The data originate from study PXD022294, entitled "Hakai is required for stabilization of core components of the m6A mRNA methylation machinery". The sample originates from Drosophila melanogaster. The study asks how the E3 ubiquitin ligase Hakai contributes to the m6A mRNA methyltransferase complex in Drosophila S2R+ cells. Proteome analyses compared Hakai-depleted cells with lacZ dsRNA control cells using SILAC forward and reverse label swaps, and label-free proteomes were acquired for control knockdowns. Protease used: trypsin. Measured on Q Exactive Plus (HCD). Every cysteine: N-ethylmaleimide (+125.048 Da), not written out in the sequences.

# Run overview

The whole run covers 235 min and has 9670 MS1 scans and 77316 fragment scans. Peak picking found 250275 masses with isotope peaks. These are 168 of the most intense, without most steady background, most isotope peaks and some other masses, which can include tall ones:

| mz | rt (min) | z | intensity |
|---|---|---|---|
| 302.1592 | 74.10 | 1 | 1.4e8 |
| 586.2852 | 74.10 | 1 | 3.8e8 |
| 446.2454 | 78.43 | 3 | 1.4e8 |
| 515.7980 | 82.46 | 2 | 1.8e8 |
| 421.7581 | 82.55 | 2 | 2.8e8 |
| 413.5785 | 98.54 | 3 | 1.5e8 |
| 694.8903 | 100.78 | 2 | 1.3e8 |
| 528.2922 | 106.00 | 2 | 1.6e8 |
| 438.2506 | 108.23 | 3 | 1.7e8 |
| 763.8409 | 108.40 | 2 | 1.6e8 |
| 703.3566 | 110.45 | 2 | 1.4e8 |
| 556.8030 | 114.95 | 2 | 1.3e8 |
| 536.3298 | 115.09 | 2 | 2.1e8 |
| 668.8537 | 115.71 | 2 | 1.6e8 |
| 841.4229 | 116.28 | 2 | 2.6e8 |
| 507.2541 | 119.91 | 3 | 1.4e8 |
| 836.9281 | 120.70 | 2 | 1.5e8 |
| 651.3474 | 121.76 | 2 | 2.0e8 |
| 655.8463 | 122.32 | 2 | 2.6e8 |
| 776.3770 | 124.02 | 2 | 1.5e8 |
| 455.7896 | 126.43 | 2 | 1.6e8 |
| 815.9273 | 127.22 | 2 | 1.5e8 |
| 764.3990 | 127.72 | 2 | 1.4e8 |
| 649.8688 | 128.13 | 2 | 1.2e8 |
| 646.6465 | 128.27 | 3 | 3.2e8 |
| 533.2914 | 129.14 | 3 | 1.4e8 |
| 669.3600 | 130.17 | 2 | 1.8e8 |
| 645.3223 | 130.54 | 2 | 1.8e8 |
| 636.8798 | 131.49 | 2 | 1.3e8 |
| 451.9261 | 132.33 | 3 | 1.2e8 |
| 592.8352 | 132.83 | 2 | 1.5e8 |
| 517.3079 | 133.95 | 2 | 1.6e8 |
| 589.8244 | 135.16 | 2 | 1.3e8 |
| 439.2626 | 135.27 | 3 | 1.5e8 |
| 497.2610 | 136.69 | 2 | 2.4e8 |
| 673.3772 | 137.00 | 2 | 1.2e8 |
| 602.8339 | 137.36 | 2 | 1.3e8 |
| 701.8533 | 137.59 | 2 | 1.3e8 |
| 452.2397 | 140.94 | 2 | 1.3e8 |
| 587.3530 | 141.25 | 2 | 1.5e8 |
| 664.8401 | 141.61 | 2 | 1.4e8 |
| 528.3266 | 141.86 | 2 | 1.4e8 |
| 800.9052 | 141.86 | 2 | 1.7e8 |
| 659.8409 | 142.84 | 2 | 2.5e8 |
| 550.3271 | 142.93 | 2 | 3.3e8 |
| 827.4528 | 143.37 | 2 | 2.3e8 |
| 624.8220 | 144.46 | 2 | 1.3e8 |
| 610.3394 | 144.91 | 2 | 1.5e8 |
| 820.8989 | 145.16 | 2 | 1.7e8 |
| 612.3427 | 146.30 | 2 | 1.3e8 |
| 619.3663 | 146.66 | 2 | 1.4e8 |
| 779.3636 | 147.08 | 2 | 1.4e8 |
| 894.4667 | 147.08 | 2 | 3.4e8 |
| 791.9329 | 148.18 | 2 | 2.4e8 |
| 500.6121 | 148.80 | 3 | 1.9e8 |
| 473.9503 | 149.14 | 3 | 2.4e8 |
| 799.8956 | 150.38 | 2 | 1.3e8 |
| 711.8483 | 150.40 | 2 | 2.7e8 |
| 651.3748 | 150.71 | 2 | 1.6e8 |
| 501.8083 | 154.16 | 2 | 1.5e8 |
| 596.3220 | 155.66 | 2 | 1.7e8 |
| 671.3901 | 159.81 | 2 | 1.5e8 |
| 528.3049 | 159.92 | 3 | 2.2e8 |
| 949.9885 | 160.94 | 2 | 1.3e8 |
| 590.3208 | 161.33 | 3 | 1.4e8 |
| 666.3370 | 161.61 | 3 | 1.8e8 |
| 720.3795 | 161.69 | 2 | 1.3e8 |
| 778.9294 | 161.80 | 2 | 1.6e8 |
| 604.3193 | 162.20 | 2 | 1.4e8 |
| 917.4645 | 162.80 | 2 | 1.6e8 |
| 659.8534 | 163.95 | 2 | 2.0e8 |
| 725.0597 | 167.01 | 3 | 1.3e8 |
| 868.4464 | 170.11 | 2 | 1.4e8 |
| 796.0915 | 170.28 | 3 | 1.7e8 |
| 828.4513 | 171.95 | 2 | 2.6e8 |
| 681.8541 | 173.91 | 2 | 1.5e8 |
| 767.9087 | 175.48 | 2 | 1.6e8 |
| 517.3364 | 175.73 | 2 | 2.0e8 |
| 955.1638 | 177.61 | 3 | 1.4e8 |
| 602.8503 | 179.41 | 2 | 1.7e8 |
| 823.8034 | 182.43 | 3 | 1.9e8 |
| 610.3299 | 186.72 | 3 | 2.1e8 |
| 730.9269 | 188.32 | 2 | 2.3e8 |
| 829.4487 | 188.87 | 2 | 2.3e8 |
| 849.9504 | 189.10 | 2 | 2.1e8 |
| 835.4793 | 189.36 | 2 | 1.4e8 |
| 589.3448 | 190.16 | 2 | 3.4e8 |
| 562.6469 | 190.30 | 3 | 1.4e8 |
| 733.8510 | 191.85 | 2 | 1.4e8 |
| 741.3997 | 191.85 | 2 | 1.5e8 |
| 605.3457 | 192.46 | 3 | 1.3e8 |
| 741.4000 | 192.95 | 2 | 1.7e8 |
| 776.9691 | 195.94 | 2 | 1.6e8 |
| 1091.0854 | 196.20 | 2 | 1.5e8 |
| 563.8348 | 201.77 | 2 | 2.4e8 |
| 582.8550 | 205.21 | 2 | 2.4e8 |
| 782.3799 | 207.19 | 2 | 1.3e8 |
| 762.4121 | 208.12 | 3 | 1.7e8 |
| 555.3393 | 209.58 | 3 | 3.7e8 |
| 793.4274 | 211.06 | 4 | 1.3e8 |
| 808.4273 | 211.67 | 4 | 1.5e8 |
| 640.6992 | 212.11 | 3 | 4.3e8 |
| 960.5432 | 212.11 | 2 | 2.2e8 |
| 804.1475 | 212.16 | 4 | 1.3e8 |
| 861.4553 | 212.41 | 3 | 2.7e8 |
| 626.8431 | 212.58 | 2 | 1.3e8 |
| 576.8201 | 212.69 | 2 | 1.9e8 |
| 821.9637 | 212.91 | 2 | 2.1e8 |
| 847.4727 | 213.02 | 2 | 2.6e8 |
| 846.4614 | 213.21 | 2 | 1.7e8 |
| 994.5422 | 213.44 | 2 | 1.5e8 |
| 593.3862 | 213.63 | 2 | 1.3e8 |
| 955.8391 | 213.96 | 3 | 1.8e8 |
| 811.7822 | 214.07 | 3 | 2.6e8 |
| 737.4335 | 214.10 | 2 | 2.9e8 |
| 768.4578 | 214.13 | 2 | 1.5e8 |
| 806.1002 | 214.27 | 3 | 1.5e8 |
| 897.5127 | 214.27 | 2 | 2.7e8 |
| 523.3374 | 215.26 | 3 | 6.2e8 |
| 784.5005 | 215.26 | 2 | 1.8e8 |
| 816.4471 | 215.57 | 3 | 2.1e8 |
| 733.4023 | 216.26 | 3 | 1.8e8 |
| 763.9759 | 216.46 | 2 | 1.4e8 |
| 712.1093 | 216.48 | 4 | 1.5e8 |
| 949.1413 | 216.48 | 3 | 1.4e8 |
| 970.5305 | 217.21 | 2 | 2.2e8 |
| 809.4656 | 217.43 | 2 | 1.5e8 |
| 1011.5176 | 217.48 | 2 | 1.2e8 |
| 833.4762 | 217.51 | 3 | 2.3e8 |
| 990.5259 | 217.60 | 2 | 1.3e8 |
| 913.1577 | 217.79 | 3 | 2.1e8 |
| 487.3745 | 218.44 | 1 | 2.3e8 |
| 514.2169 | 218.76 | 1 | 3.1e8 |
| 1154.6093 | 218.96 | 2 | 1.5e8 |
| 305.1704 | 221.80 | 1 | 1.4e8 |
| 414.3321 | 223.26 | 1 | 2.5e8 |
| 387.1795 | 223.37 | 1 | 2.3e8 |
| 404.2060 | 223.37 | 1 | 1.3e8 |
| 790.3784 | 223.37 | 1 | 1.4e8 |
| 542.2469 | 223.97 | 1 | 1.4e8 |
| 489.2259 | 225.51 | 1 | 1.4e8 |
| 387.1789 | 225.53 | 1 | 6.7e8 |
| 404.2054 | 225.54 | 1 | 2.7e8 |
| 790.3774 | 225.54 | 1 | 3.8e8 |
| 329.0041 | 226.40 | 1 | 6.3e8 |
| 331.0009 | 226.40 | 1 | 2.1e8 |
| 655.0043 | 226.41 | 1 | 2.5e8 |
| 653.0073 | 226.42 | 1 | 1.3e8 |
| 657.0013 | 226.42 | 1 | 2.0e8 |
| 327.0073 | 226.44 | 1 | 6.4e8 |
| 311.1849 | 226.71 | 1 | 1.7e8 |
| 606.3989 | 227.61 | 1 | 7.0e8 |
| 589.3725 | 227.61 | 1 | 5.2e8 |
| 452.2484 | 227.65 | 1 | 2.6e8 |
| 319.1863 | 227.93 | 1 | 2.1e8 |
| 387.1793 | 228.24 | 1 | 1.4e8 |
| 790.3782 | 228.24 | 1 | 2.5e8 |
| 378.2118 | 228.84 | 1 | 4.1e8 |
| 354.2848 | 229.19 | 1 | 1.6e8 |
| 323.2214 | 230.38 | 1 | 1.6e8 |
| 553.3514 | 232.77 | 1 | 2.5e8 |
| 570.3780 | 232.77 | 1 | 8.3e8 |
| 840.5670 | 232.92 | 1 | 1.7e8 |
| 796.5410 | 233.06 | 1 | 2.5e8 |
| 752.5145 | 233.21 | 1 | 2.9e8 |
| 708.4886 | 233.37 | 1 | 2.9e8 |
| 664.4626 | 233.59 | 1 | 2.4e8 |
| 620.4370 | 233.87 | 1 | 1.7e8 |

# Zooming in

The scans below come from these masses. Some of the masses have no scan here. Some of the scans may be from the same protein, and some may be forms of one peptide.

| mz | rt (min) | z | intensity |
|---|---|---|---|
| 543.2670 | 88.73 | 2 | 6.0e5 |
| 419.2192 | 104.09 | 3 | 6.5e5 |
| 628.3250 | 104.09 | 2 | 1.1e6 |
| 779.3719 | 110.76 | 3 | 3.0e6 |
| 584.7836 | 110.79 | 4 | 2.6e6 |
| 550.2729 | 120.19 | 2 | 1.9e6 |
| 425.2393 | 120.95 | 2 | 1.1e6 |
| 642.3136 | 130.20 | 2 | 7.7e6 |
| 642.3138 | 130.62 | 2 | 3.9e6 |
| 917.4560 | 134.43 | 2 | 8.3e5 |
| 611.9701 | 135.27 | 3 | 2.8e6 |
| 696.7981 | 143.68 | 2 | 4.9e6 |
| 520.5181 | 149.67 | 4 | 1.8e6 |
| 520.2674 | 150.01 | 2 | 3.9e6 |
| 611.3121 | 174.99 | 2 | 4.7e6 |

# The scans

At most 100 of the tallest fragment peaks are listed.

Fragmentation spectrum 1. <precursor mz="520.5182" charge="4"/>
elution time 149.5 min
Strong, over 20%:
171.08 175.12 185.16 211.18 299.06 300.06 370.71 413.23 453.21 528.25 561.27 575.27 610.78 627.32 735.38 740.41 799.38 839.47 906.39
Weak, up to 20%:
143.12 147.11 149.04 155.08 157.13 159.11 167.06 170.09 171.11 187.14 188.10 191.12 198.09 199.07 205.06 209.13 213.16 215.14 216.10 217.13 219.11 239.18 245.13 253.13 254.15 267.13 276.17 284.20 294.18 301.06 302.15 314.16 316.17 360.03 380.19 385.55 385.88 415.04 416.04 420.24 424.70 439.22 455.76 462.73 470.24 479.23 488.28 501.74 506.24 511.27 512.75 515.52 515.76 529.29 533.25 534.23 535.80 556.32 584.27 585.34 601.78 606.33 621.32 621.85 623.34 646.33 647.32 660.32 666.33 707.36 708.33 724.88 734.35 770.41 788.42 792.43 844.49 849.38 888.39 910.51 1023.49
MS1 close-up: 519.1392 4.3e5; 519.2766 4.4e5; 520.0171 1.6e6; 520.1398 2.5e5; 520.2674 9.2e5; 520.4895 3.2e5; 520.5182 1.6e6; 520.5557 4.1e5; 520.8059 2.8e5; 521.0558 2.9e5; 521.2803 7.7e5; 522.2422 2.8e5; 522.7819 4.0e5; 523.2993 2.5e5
Fragment ions: int(AV-CO) (143.12), int(GP) (155.08), int(AV) (171.11), y1 (175.12), int(VL-CO) (185.16), a2 (188.10), int(FA-CO) (191.12), b2-H2O (198.09), b2-NH3 (199.07), int(VL) (213.16), b2 (216.10), int(PF-CO) (217.13), int(FA) (219.11), int(PF) (245.13), b5-H2O²⁺ (267.13), y2 (276.17), int(AVL) (284.20), int(GPF) (302.15), y5²⁺ (314.16), int(PFA) (316.17), y6²⁺ (370.71), y10³⁺ (385.55), y10³⁺ iso1 (385.88), y3 (413.23), y7²⁺ (420.24), b8-H2O²⁺ (424.70), b9-H2O²⁺ (453.21), y8²⁺ (455.76), b10-H2O²⁺ (501.74), p-H2O⁴⁺ (515.52), p-NH3⁴⁺ (515.76), y4 (528.25), y9²⁺ (529.29), b5-H2O (533.25), b5-NH3 (534.23), b11-H2O²⁺ (575.27), b11²⁺ (584.27), y11²⁺ (606.33), b12-H2O²⁺ (610.78), y17³⁺ (621.32), y5 (627.32), b6-H2O (646.33), b6-NH3 (647.32), b13-H2O²⁺ (660.32), y13²⁺ (707.36), b7-NH3 (734.35), y6 (740.41), y7 (839.47), b8-NH3 (849.38), b9-NH3 (906.39), y8 (910.51)
Match: QSPTHLSDGPFAVLVDHTR picked at isotope +2, 0.99

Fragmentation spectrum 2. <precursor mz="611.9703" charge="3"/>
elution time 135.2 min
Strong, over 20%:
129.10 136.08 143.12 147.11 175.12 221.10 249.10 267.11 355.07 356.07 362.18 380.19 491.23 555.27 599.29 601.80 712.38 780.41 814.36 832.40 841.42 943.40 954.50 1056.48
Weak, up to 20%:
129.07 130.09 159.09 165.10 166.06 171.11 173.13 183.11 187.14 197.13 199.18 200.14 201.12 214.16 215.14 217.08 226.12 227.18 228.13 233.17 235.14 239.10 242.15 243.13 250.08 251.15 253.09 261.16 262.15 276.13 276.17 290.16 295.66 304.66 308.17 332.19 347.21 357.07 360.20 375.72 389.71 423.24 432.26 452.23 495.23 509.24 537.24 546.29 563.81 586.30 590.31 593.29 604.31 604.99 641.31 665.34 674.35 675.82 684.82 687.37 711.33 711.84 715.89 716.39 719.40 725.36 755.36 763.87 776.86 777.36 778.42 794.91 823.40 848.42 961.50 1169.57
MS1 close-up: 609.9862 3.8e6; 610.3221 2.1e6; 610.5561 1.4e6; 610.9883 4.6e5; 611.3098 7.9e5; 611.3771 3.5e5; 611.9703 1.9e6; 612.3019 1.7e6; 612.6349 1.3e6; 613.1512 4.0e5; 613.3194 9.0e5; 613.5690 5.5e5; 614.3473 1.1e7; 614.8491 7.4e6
Fragment ions: imm(Y) (136.08), a2 (143.12), b2 (171.11), y1 (175.12), y2 (276.17), b3-H2O (290.16), b3 (308.17), b7²⁺ (389.71), y3 (423.24), int(HDNK) (495.23), b5 (537.24), y12³⁺ (555.27), y4 (586.30), b6 (665.34), y11-NH3²⁺ (755.36), y11²⁺ (763.87), b7 (778.42), y5 (814.36), y12-H2O²⁺ (823.40), y12²⁺ (832.40), y6 (943.40), y7 (1056.48), y8 (1169.57)
Match: AVHDNKLLECYFTR, 0.99

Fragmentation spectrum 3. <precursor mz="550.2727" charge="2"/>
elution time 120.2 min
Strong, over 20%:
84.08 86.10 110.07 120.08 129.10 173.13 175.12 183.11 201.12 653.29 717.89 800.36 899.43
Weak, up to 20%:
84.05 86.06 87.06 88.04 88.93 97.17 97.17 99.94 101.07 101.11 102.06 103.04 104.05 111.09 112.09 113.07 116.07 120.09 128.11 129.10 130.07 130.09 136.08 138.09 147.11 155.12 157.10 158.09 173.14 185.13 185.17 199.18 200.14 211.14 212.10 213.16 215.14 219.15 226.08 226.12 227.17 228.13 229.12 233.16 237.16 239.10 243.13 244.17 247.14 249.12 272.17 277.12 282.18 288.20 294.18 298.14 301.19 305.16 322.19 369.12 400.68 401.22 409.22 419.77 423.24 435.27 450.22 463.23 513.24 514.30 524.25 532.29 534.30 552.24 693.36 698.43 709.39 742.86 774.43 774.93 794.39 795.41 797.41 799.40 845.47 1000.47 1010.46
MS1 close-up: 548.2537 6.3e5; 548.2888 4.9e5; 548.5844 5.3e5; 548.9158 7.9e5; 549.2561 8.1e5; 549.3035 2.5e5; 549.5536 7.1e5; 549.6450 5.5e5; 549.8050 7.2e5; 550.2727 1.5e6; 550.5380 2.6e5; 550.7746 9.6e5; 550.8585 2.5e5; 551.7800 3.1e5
Fragment ions: imm(E-H2O) (84.05), imm(D) (88.04), imm(E) (102.06), imm(R-NH3) (112.09), imm(F) (120.08), y1-NH3 (158.09), a2 (173.13), y1 (175.12), b2-H2O (183.11), b2 (201.12), int(VF-CO) (219.15), int(VF) (247.14), int(FE-CO) (249.12), int(FE) (277.12), b3-H2O (282.18), y2-NH3 (305.16), y2 (322.19), y6²⁺ (400.68), y3 (409.22), y7²⁺ (450.22), y4 (524.25), y5 (653.29), y6 (800.36), y7 (899.43), y8 (1000.47)
Match: VTVFEDSFR, 0.99

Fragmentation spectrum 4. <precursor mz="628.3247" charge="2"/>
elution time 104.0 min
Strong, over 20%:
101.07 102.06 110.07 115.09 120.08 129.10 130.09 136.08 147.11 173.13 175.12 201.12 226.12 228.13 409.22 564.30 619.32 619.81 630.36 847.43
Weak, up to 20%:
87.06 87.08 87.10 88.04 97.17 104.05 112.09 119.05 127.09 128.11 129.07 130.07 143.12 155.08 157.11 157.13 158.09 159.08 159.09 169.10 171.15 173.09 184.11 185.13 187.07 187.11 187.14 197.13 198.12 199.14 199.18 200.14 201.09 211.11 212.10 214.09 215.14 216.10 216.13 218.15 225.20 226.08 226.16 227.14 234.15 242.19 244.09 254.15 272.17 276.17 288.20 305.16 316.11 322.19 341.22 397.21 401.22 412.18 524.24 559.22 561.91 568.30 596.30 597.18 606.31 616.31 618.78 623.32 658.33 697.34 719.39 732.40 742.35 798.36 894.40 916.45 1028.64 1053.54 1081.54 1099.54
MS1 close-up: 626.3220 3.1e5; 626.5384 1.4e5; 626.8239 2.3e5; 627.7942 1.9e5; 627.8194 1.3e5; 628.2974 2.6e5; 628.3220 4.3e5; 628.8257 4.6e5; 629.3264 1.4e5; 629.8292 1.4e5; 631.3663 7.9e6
Compared with scan 3, this peptide measures about 156.10 Da heavier. Shared peaks include scan 3's y1, y2, y3 and y4.
Fragment ions: imm(D) (88.04), imm(E) (102.06), imm(R-NH3) (112.09), imm(F) (120.08), y1-H2O (157.11), y1-NH3 (158.09), y1 (175.12), y2-NH3 (305.16), y2 (322.19), y3 (409.22), y4 (524.24), p-H2O²⁺ (619.32), p-NH3²⁺ (619.81), b6 (732.40), b7 (847.43), b8-H2O (916.45), a9 (1053.54), b9 (1081.54), y9 (1099.54)
Match: RVTVFEDSFR, 0.99

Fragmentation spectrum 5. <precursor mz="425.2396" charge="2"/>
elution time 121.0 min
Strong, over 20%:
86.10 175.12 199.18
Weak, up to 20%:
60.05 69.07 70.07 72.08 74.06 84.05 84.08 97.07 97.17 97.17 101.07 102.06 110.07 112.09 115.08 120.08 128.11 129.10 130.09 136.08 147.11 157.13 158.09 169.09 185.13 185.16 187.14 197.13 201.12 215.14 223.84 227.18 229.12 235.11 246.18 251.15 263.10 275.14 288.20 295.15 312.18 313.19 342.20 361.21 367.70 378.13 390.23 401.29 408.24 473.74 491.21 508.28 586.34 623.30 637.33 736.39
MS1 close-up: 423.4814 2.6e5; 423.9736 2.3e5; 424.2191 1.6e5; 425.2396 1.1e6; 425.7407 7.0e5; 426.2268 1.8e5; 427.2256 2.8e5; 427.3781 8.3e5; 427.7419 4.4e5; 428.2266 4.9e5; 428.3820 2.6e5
Fragment ions: imm(V) (72.08), imm(K-NH3) (84.08), imm(L/I) (86.10), imm(F) (120.08), y1-H2O (129.10), y1-NH3 (130.09), y1 (147.11), a2 (199.18), int(LD-CO) (201.12), b2 (227.18), int(LD) (229.12), int(DF-CO) (235.11), y2 (246.18), int(DF) (263.10), b3 (342.20), y3 (361.21), int(DFD) (378.13), int(LDFD) (491.21), y4 (508.28), y5 (623.30), y6 (736.39)
Match: ILDFDVK, 0.99

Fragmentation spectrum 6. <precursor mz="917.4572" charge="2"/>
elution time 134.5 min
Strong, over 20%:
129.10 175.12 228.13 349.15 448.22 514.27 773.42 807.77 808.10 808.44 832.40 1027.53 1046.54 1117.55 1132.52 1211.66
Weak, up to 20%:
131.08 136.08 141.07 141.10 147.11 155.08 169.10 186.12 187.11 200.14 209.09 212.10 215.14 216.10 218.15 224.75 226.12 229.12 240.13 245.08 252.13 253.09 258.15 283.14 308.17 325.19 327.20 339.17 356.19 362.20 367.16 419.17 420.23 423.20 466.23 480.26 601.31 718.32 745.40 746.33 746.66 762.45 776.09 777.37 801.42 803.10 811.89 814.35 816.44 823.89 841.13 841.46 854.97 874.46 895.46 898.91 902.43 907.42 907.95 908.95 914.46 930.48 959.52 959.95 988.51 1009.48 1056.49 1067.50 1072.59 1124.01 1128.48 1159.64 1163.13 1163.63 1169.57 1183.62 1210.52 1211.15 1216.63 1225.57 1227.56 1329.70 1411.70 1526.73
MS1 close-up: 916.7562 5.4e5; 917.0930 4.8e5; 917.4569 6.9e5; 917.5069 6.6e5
The same neutral mass as scan 2, at another charge. The peaks in common include that scan's b3, y1, y5, y7, y8 and y12²⁺.
Fragment ions: imm(Y) (136.08), y1 (175.12), b3 (308.17), b4 (423.20), y5 (814.35), y12-NH3²⁺ (823.89), y12²⁺ (832.40), p-NH3²⁺ (908.95), y7 (1056.49), y8 (1169.57), y10 (1411.70), y11 (1526.73)
Match: AVHDNKLLECYFTR, 0.90

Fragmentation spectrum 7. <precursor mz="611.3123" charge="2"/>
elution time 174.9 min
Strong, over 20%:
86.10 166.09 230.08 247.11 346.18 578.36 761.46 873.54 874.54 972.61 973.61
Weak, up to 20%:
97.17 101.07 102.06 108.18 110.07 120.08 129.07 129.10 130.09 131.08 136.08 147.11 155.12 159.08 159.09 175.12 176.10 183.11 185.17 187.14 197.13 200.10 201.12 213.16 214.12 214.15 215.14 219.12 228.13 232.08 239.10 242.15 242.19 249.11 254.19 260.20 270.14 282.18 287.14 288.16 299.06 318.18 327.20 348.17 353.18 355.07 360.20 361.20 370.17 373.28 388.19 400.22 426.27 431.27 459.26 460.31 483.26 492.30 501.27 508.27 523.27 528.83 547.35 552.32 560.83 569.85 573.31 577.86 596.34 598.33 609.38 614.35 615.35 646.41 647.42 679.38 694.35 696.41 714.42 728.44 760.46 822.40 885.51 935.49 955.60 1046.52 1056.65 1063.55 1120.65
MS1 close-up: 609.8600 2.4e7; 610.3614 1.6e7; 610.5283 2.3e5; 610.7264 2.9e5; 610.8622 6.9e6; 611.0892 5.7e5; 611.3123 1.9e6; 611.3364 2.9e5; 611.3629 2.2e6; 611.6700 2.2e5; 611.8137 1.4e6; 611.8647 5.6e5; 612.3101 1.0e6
Fragment ions: imm(L/I) (86.10), imm(Q) (101.07), imm(F) (120.08), a2 (131.08), b2 (159.08), imm(W) (159.09), y1 (175.12), b3 (287.14), y2 (361.20), b4 (400.22), y3 (508.27), y4 (694.35), y5 (822.40), y6 (935.49), y7-NH3 (1046.52), y7 (1063.55)
Match: SAQIQWFWR, 0.90
Looks chimeric with: VM[Oxidation]VLNVSSLLK [z=2] - y1 (147.11), b2 (247.11), y2 (260.20), b3 (346.18), y3 (373.28), b4 (459.26), y4 (460.31), y5 (547.35), b5 (573.31), y6 (646.41), y7 (760.46), y8 (873.54), y9 (972.61)

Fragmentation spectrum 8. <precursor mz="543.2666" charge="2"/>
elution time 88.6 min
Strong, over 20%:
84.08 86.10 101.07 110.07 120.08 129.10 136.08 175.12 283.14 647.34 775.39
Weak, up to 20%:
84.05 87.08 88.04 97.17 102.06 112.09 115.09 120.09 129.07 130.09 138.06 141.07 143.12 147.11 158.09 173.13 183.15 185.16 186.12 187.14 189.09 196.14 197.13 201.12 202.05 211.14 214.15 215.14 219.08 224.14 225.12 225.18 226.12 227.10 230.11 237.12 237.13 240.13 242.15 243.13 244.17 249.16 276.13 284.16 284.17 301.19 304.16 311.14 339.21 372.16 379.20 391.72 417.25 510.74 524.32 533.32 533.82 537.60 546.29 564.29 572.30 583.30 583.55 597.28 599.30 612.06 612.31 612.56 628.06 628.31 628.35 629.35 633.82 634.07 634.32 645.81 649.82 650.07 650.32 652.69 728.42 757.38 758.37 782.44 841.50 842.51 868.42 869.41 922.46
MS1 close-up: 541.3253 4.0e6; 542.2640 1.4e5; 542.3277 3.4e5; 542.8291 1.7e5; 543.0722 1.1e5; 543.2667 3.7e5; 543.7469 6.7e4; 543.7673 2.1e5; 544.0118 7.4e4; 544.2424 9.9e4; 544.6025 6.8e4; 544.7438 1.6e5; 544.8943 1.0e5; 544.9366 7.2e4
Fragment ions: imm(E-H2O) (84.05), imm(L/I) (86.10), imm(Q) (101.07), imm(E) (102.06), imm(R-NH3) (112.09), imm(F) (120.08), imm(Y) (136.08), y1-NH3 (158.09), y1 (175.12), int(EL-CO) (215.14), int(EL-H2O) (225.12), int(QT) (230.11), int(EL) (243.13), int(FQ) (276.13), a2 (283.14), y2 (304.16), b2 (311.14), y6-H2O²⁺ (379.20), y3 (417.25), y4 (546.29), y5 (647.34), y6-H2O (757.38), y6-NH3 (758.37), y6 (775.39), y7 (922.46)
Match: YFQTELER, 0.99

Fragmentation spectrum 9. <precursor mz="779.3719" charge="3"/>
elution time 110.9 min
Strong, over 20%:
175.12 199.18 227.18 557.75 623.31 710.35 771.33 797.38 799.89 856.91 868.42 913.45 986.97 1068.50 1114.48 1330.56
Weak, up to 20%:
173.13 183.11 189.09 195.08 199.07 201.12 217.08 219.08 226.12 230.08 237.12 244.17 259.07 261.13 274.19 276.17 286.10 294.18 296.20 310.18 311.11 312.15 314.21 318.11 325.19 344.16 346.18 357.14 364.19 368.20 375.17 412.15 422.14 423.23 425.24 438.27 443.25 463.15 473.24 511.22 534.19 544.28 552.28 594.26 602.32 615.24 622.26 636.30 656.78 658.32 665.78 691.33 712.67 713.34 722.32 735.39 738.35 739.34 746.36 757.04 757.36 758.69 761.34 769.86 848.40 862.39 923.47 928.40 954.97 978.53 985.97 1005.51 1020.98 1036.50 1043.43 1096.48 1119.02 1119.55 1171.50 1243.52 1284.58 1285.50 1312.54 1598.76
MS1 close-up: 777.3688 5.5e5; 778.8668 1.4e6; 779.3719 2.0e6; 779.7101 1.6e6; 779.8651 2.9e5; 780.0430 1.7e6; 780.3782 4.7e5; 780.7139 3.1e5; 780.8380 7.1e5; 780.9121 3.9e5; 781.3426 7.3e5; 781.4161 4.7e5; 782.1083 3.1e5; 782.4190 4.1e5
Fragment ions: a2 (173.13), b2-H2O (183.11), b2 (201.12), y2 (294.18), int(INP) (325.19), b3-H2O (346.18), b3 (364.19), int(M[Oxidation]IN) (375.17), int(TYM[Oxidation]) (412.15), b4 (511.22), y4 (544.28), int(PSSHAN) (594.26), y17³⁺ (658.32), y18³⁺ (712.67), b6 (738.35), y19³⁺ (746.36), y14²⁺ (799.89), y15-NH3²⁺ (848.40), y15²⁺ (856.91), y16²⁺ (913.45), y17-CH4SO²⁺ (954.97), y17²⁺ (986.97), y8 (1005.51), y18-CH4SO²⁺ (1036.50), y18²⁺ (1068.50), y19²⁺ (1119.02), y9 (1119.55), y14 (1598.76)
Match: VTYM[Oxidation]INPSSHANPNHLSYFK, 0.99
Looks chimeric with: QM[Oxidation]IQDYEYYYK [z=2] - y2 (310.18), y3 (473.24), y4 (636.30), y6 (928.40), y7 (1043.43), y9 (1284.58)

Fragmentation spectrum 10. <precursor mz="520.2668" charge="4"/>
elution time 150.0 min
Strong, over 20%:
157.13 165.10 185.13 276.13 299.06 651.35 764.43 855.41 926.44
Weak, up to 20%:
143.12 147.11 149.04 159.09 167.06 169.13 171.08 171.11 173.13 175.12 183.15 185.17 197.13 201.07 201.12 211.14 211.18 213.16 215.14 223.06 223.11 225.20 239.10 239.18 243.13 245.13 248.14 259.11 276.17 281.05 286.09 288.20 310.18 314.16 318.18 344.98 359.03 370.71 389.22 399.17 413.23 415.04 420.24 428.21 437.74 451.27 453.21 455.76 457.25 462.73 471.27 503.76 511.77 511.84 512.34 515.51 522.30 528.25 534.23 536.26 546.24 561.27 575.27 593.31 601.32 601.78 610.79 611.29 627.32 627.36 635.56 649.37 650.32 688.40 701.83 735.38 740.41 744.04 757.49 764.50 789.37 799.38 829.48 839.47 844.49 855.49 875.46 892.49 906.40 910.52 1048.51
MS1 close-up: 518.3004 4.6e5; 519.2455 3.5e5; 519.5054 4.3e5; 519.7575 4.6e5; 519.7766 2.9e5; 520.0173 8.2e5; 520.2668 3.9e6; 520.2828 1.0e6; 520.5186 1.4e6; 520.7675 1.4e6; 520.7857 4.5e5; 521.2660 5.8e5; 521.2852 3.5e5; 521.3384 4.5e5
Fragment ions: y1 (175.12), b5²⁺ (276.13), y2 (276.17), y5²⁺ (314.16), y6²⁺ (370.71), y3 (413.23), y7²⁺ (420.24), b9-H2O²⁺ (453.21), y8²⁺ (455.76), p-H2O⁴⁺ (515.51), y4 (528.25), b5-NH3 (534.23), b11-H2O²⁺ (575.27), b12-H2O²⁺ (610.79), b12-H2O²⁺ iso1 (611.29), y5 (627.32), y6 (740.41), y7 (839.47), b9-NH3 (906.40), y8 (910.52)
Match: QSPTHLSDGPFAVLVDHTR picked at isotope +1, 0.95

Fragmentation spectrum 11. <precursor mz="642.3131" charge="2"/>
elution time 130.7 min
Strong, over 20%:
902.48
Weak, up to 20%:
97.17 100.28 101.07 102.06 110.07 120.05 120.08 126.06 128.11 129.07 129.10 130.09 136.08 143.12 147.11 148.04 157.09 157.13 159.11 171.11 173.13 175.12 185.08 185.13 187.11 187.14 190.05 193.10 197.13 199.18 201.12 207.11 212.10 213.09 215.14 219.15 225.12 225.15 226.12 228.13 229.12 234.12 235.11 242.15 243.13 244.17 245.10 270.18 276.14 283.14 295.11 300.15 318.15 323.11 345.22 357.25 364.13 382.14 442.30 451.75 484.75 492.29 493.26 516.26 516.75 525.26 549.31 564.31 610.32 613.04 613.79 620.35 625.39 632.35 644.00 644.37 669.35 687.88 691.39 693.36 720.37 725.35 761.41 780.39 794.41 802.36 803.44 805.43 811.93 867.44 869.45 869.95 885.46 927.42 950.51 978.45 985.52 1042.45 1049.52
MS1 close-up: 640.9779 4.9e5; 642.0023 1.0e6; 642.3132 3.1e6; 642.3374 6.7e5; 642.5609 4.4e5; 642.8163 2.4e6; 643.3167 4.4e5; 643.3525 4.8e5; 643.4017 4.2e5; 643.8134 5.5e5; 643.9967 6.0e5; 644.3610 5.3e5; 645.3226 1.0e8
Fragment ions: int(AG-CO) (101.07), imm(F) (120.08), int(AG) (129.07), int(GL-CO) (143.12), int(GL) (171.11), y1 (175.12), a2 (207.11), int(PN) (212.10), b2 (235.11), int(M[Oxidation]P) (245.10), int(AGF) (276.14), int(PNA) (283.14), int(FM[Oxidation]) (295.11), b3-CH4SO (318.15), y3 (345.22), b3-H2O (364.13), b3 (382.14), y9²⁺ (451.75), y4 (492.29), y10-CH4SO²⁺ (493.26), y10-NH3²⁺ (516.75), y10²⁺ (525.26), y5 (549.31), p-CH4SO²⁺ (610.32), y6 (620.35), y7 (691.39), y8 (805.43), y9-NH3 (885.46), y9 (902.48), y10-CH4SO (985.52), y10 (1049.52)
Match: SFM[Oxidation]PNAAGFGLR, 0.99

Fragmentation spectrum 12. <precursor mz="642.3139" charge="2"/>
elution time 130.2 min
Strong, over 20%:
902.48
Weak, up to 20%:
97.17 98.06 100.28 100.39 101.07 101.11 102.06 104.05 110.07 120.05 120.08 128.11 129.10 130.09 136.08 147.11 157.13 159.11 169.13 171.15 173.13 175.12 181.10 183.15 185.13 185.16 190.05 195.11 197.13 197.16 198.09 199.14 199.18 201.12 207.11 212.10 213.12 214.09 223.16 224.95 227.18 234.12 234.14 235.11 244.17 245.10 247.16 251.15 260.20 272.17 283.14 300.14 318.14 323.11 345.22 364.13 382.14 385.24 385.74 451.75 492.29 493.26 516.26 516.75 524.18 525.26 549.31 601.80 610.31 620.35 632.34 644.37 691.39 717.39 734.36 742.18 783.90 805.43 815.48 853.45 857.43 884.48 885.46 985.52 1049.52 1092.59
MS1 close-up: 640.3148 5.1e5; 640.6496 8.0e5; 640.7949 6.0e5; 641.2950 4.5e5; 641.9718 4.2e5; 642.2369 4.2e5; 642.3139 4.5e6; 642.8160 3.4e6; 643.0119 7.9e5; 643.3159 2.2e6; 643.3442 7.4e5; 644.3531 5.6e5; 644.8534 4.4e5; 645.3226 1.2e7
The same precursor as scan 11. Shared peaks include that scan's y5, y6, y7, y8, y9, y9²⁺, y10 and y10²⁺.
Fragment ions: imm(M) (104.05), imm(F) (120.08), y1 (175.12), a2 (207.11), int(PN) (212.10), b2 (235.11), int(M[Oxidation]P) (245.10), int(PNA) (283.14), b3-CH4SO (318.14), y3 (345.22), b3-H2O (364.13), b3 (382.14), y9²⁺ (451.75), y4 (492.29), y10-CH4SO²⁺ (493.26), y10-NH3²⁺ (516.75), y10²⁺ (525.26), y5 (549.31), p-CH4SO²⁺ (610.31), y6 (620.35), y7 (691.39), y8 (805.43), y9-NH3 (885.46), y9 (902.48), y10-CH4SO (985.52), y10 (1049.52)
Match: SFM[Oxidation]PNAAGFGLR, 0.99

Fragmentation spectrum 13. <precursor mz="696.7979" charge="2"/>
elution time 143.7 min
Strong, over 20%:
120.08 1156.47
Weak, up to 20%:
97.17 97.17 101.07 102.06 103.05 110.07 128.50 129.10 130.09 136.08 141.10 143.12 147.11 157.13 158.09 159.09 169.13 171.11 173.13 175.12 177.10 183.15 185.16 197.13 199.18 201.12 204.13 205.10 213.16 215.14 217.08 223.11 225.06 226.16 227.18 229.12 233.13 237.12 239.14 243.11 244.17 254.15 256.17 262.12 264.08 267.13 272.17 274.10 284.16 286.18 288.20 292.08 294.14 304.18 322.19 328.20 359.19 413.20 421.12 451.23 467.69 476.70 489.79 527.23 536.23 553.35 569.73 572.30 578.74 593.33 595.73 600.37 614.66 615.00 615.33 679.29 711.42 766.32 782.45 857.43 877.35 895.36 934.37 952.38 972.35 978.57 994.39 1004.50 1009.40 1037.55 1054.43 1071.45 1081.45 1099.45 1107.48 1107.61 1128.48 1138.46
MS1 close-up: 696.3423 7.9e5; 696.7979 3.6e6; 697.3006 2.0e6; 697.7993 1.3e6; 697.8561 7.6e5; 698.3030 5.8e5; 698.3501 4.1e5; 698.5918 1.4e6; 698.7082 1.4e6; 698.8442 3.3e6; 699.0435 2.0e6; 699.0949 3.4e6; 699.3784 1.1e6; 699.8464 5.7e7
Fragment ions: imm(E) (102.06), imm(H) (110.07), imm(F) (120.08), a2 (157.13), int(GF-CO) (177.10), int(GF) (205.10), int(SE) (217.08), y2 (237.12), int(GFG) (262.12), int(SEG) (274.10), y3 (294.14), b3-H2O (304.18), b3 (322.19), b4 (451.23), b8-H2O²⁺ (467.69), b8²⁺ (476.70), b10-H2O²⁺ (569.73), b10²⁺ (578.74), y10-H2O²⁺ (595.73), b5 (679.29), b6 (766.32), b7-H2O (877.35), b7 (895.36), b8-H2O (934.37), b8 (952.38), a9 (1071.45), b9-H2O (1081.45), b9 (1099.45), a10 (1128.48), b10-H2O (1138.46), b10 (1156.47)
Match: AIHECSEGFGFA, 0.99

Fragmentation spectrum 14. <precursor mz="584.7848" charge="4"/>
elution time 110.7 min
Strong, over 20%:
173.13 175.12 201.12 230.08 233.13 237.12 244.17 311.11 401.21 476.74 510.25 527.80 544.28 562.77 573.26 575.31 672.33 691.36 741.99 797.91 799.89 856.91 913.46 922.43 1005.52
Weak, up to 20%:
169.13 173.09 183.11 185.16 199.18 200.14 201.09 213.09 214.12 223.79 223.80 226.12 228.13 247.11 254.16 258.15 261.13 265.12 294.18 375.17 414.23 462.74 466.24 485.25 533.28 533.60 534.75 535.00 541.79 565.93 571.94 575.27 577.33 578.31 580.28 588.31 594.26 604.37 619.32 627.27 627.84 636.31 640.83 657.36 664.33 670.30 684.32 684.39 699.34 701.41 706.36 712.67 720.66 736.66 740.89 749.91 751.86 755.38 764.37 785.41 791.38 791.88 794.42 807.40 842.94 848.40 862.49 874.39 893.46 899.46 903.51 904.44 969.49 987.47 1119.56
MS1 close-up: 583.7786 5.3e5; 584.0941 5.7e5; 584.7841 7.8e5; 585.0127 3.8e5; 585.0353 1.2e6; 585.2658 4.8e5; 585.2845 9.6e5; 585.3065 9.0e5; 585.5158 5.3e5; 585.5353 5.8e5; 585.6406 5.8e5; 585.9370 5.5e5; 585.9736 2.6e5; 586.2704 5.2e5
Same neutral mass as scan 9, in a different charge state and at about the same time. Recurring here: scan 9's y2, y4, y8, y9, y14²⁺, y15²⁺, y16²⁺ and y18³⁺.
Fragment ions: a2 (173.13), b2-H2O (183.11), b2 (201.12), y2 (294.18), int(M[Oxidation]IN) (375.17), y14³⁺ (533.60), y18⁴⁺ (534.75), y18⁴⁺ iso1 (535.00), y4 (544.28), p-H2O⁴⁺ (580.28), int(PSSHAN) (594.26), y5 (657.36), y11²⁺ (664.33), y12-NH3²⁺ (699.34), y18³⁺ (712.67), y14-NH3²⁺ (791.38), y14-NH3²⁺ iso1 (791.88), y6 (794.42), y14²⁺ (799.89), y15-NH3²⁺ (848.40), y15²⁺ (856.91), y16²⁺ (913.46), b8 (922.43), y8 (1005.52), y9 (1119.56)
Match: VTYM[Oxidation]INPSSHANPNHLSYFK, 0.99
Looks chimeric with: KRFPYYNIVGDPER [z=3] - y1 (175.12), y3 (401.21), y5 (573.26), y6 (672.33), y7 (785.41), y8 (899.46), b7 (969.49)

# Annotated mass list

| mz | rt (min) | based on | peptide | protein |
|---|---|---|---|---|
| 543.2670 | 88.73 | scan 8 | YFQTELER | HUWE1 |
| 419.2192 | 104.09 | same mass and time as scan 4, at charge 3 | RVTVFEDSFR | HUWE1 |
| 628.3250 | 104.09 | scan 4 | RVTVFEDSFR | HUWE1 |
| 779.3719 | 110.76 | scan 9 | VTYM[Oxidation]INPSSHANPNHLSYFK | HUWE1 |
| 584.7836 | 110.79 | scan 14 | VTYM[Oxidation]INPSSHANPNHLSYFK | HUWE1 |
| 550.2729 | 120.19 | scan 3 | VTVFEDSFR | HUWE1 |
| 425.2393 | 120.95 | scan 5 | ILDFDVK | HUWE1 |
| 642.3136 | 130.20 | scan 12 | SFM[Oxidation]PNAAGFGLR | HUWE1 |
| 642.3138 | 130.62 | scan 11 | SFM[Oxidation]PNAAGFGLR | HUWE1 |
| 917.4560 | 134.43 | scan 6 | AVHDNKLLECYFTR | HUWE1 |
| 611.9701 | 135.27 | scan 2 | AVHDNKLLECYFTR | HUWE1 |
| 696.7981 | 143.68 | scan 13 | AIHECSEGFGFA | HUWE1 |
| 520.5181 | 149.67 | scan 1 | QSPTHLSDGPFAVLVDHTR picked at isotope +2 | HUWE1 |
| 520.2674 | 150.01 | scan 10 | QSPTHLSDGPFAVLVDHTR picked at isotope +1 | HUWE1 |
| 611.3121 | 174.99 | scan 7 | SAQIQWFWR | HUWE1 |

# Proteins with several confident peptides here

- Scans 1, 2, 3, 4, 5, 6, 7, 8, 9, 10, 11, 12, 13 and 14: 10 peptides of HECT-type E3 ubiquitin transferase (HUWE1, X2JF73). These scans cover residues 4643-4654, 4749-4774, 4777-4784, 4800-4809, 4866-4885, 4894-4907, 5052-5060 and 5140-5151 of its 5151 residues.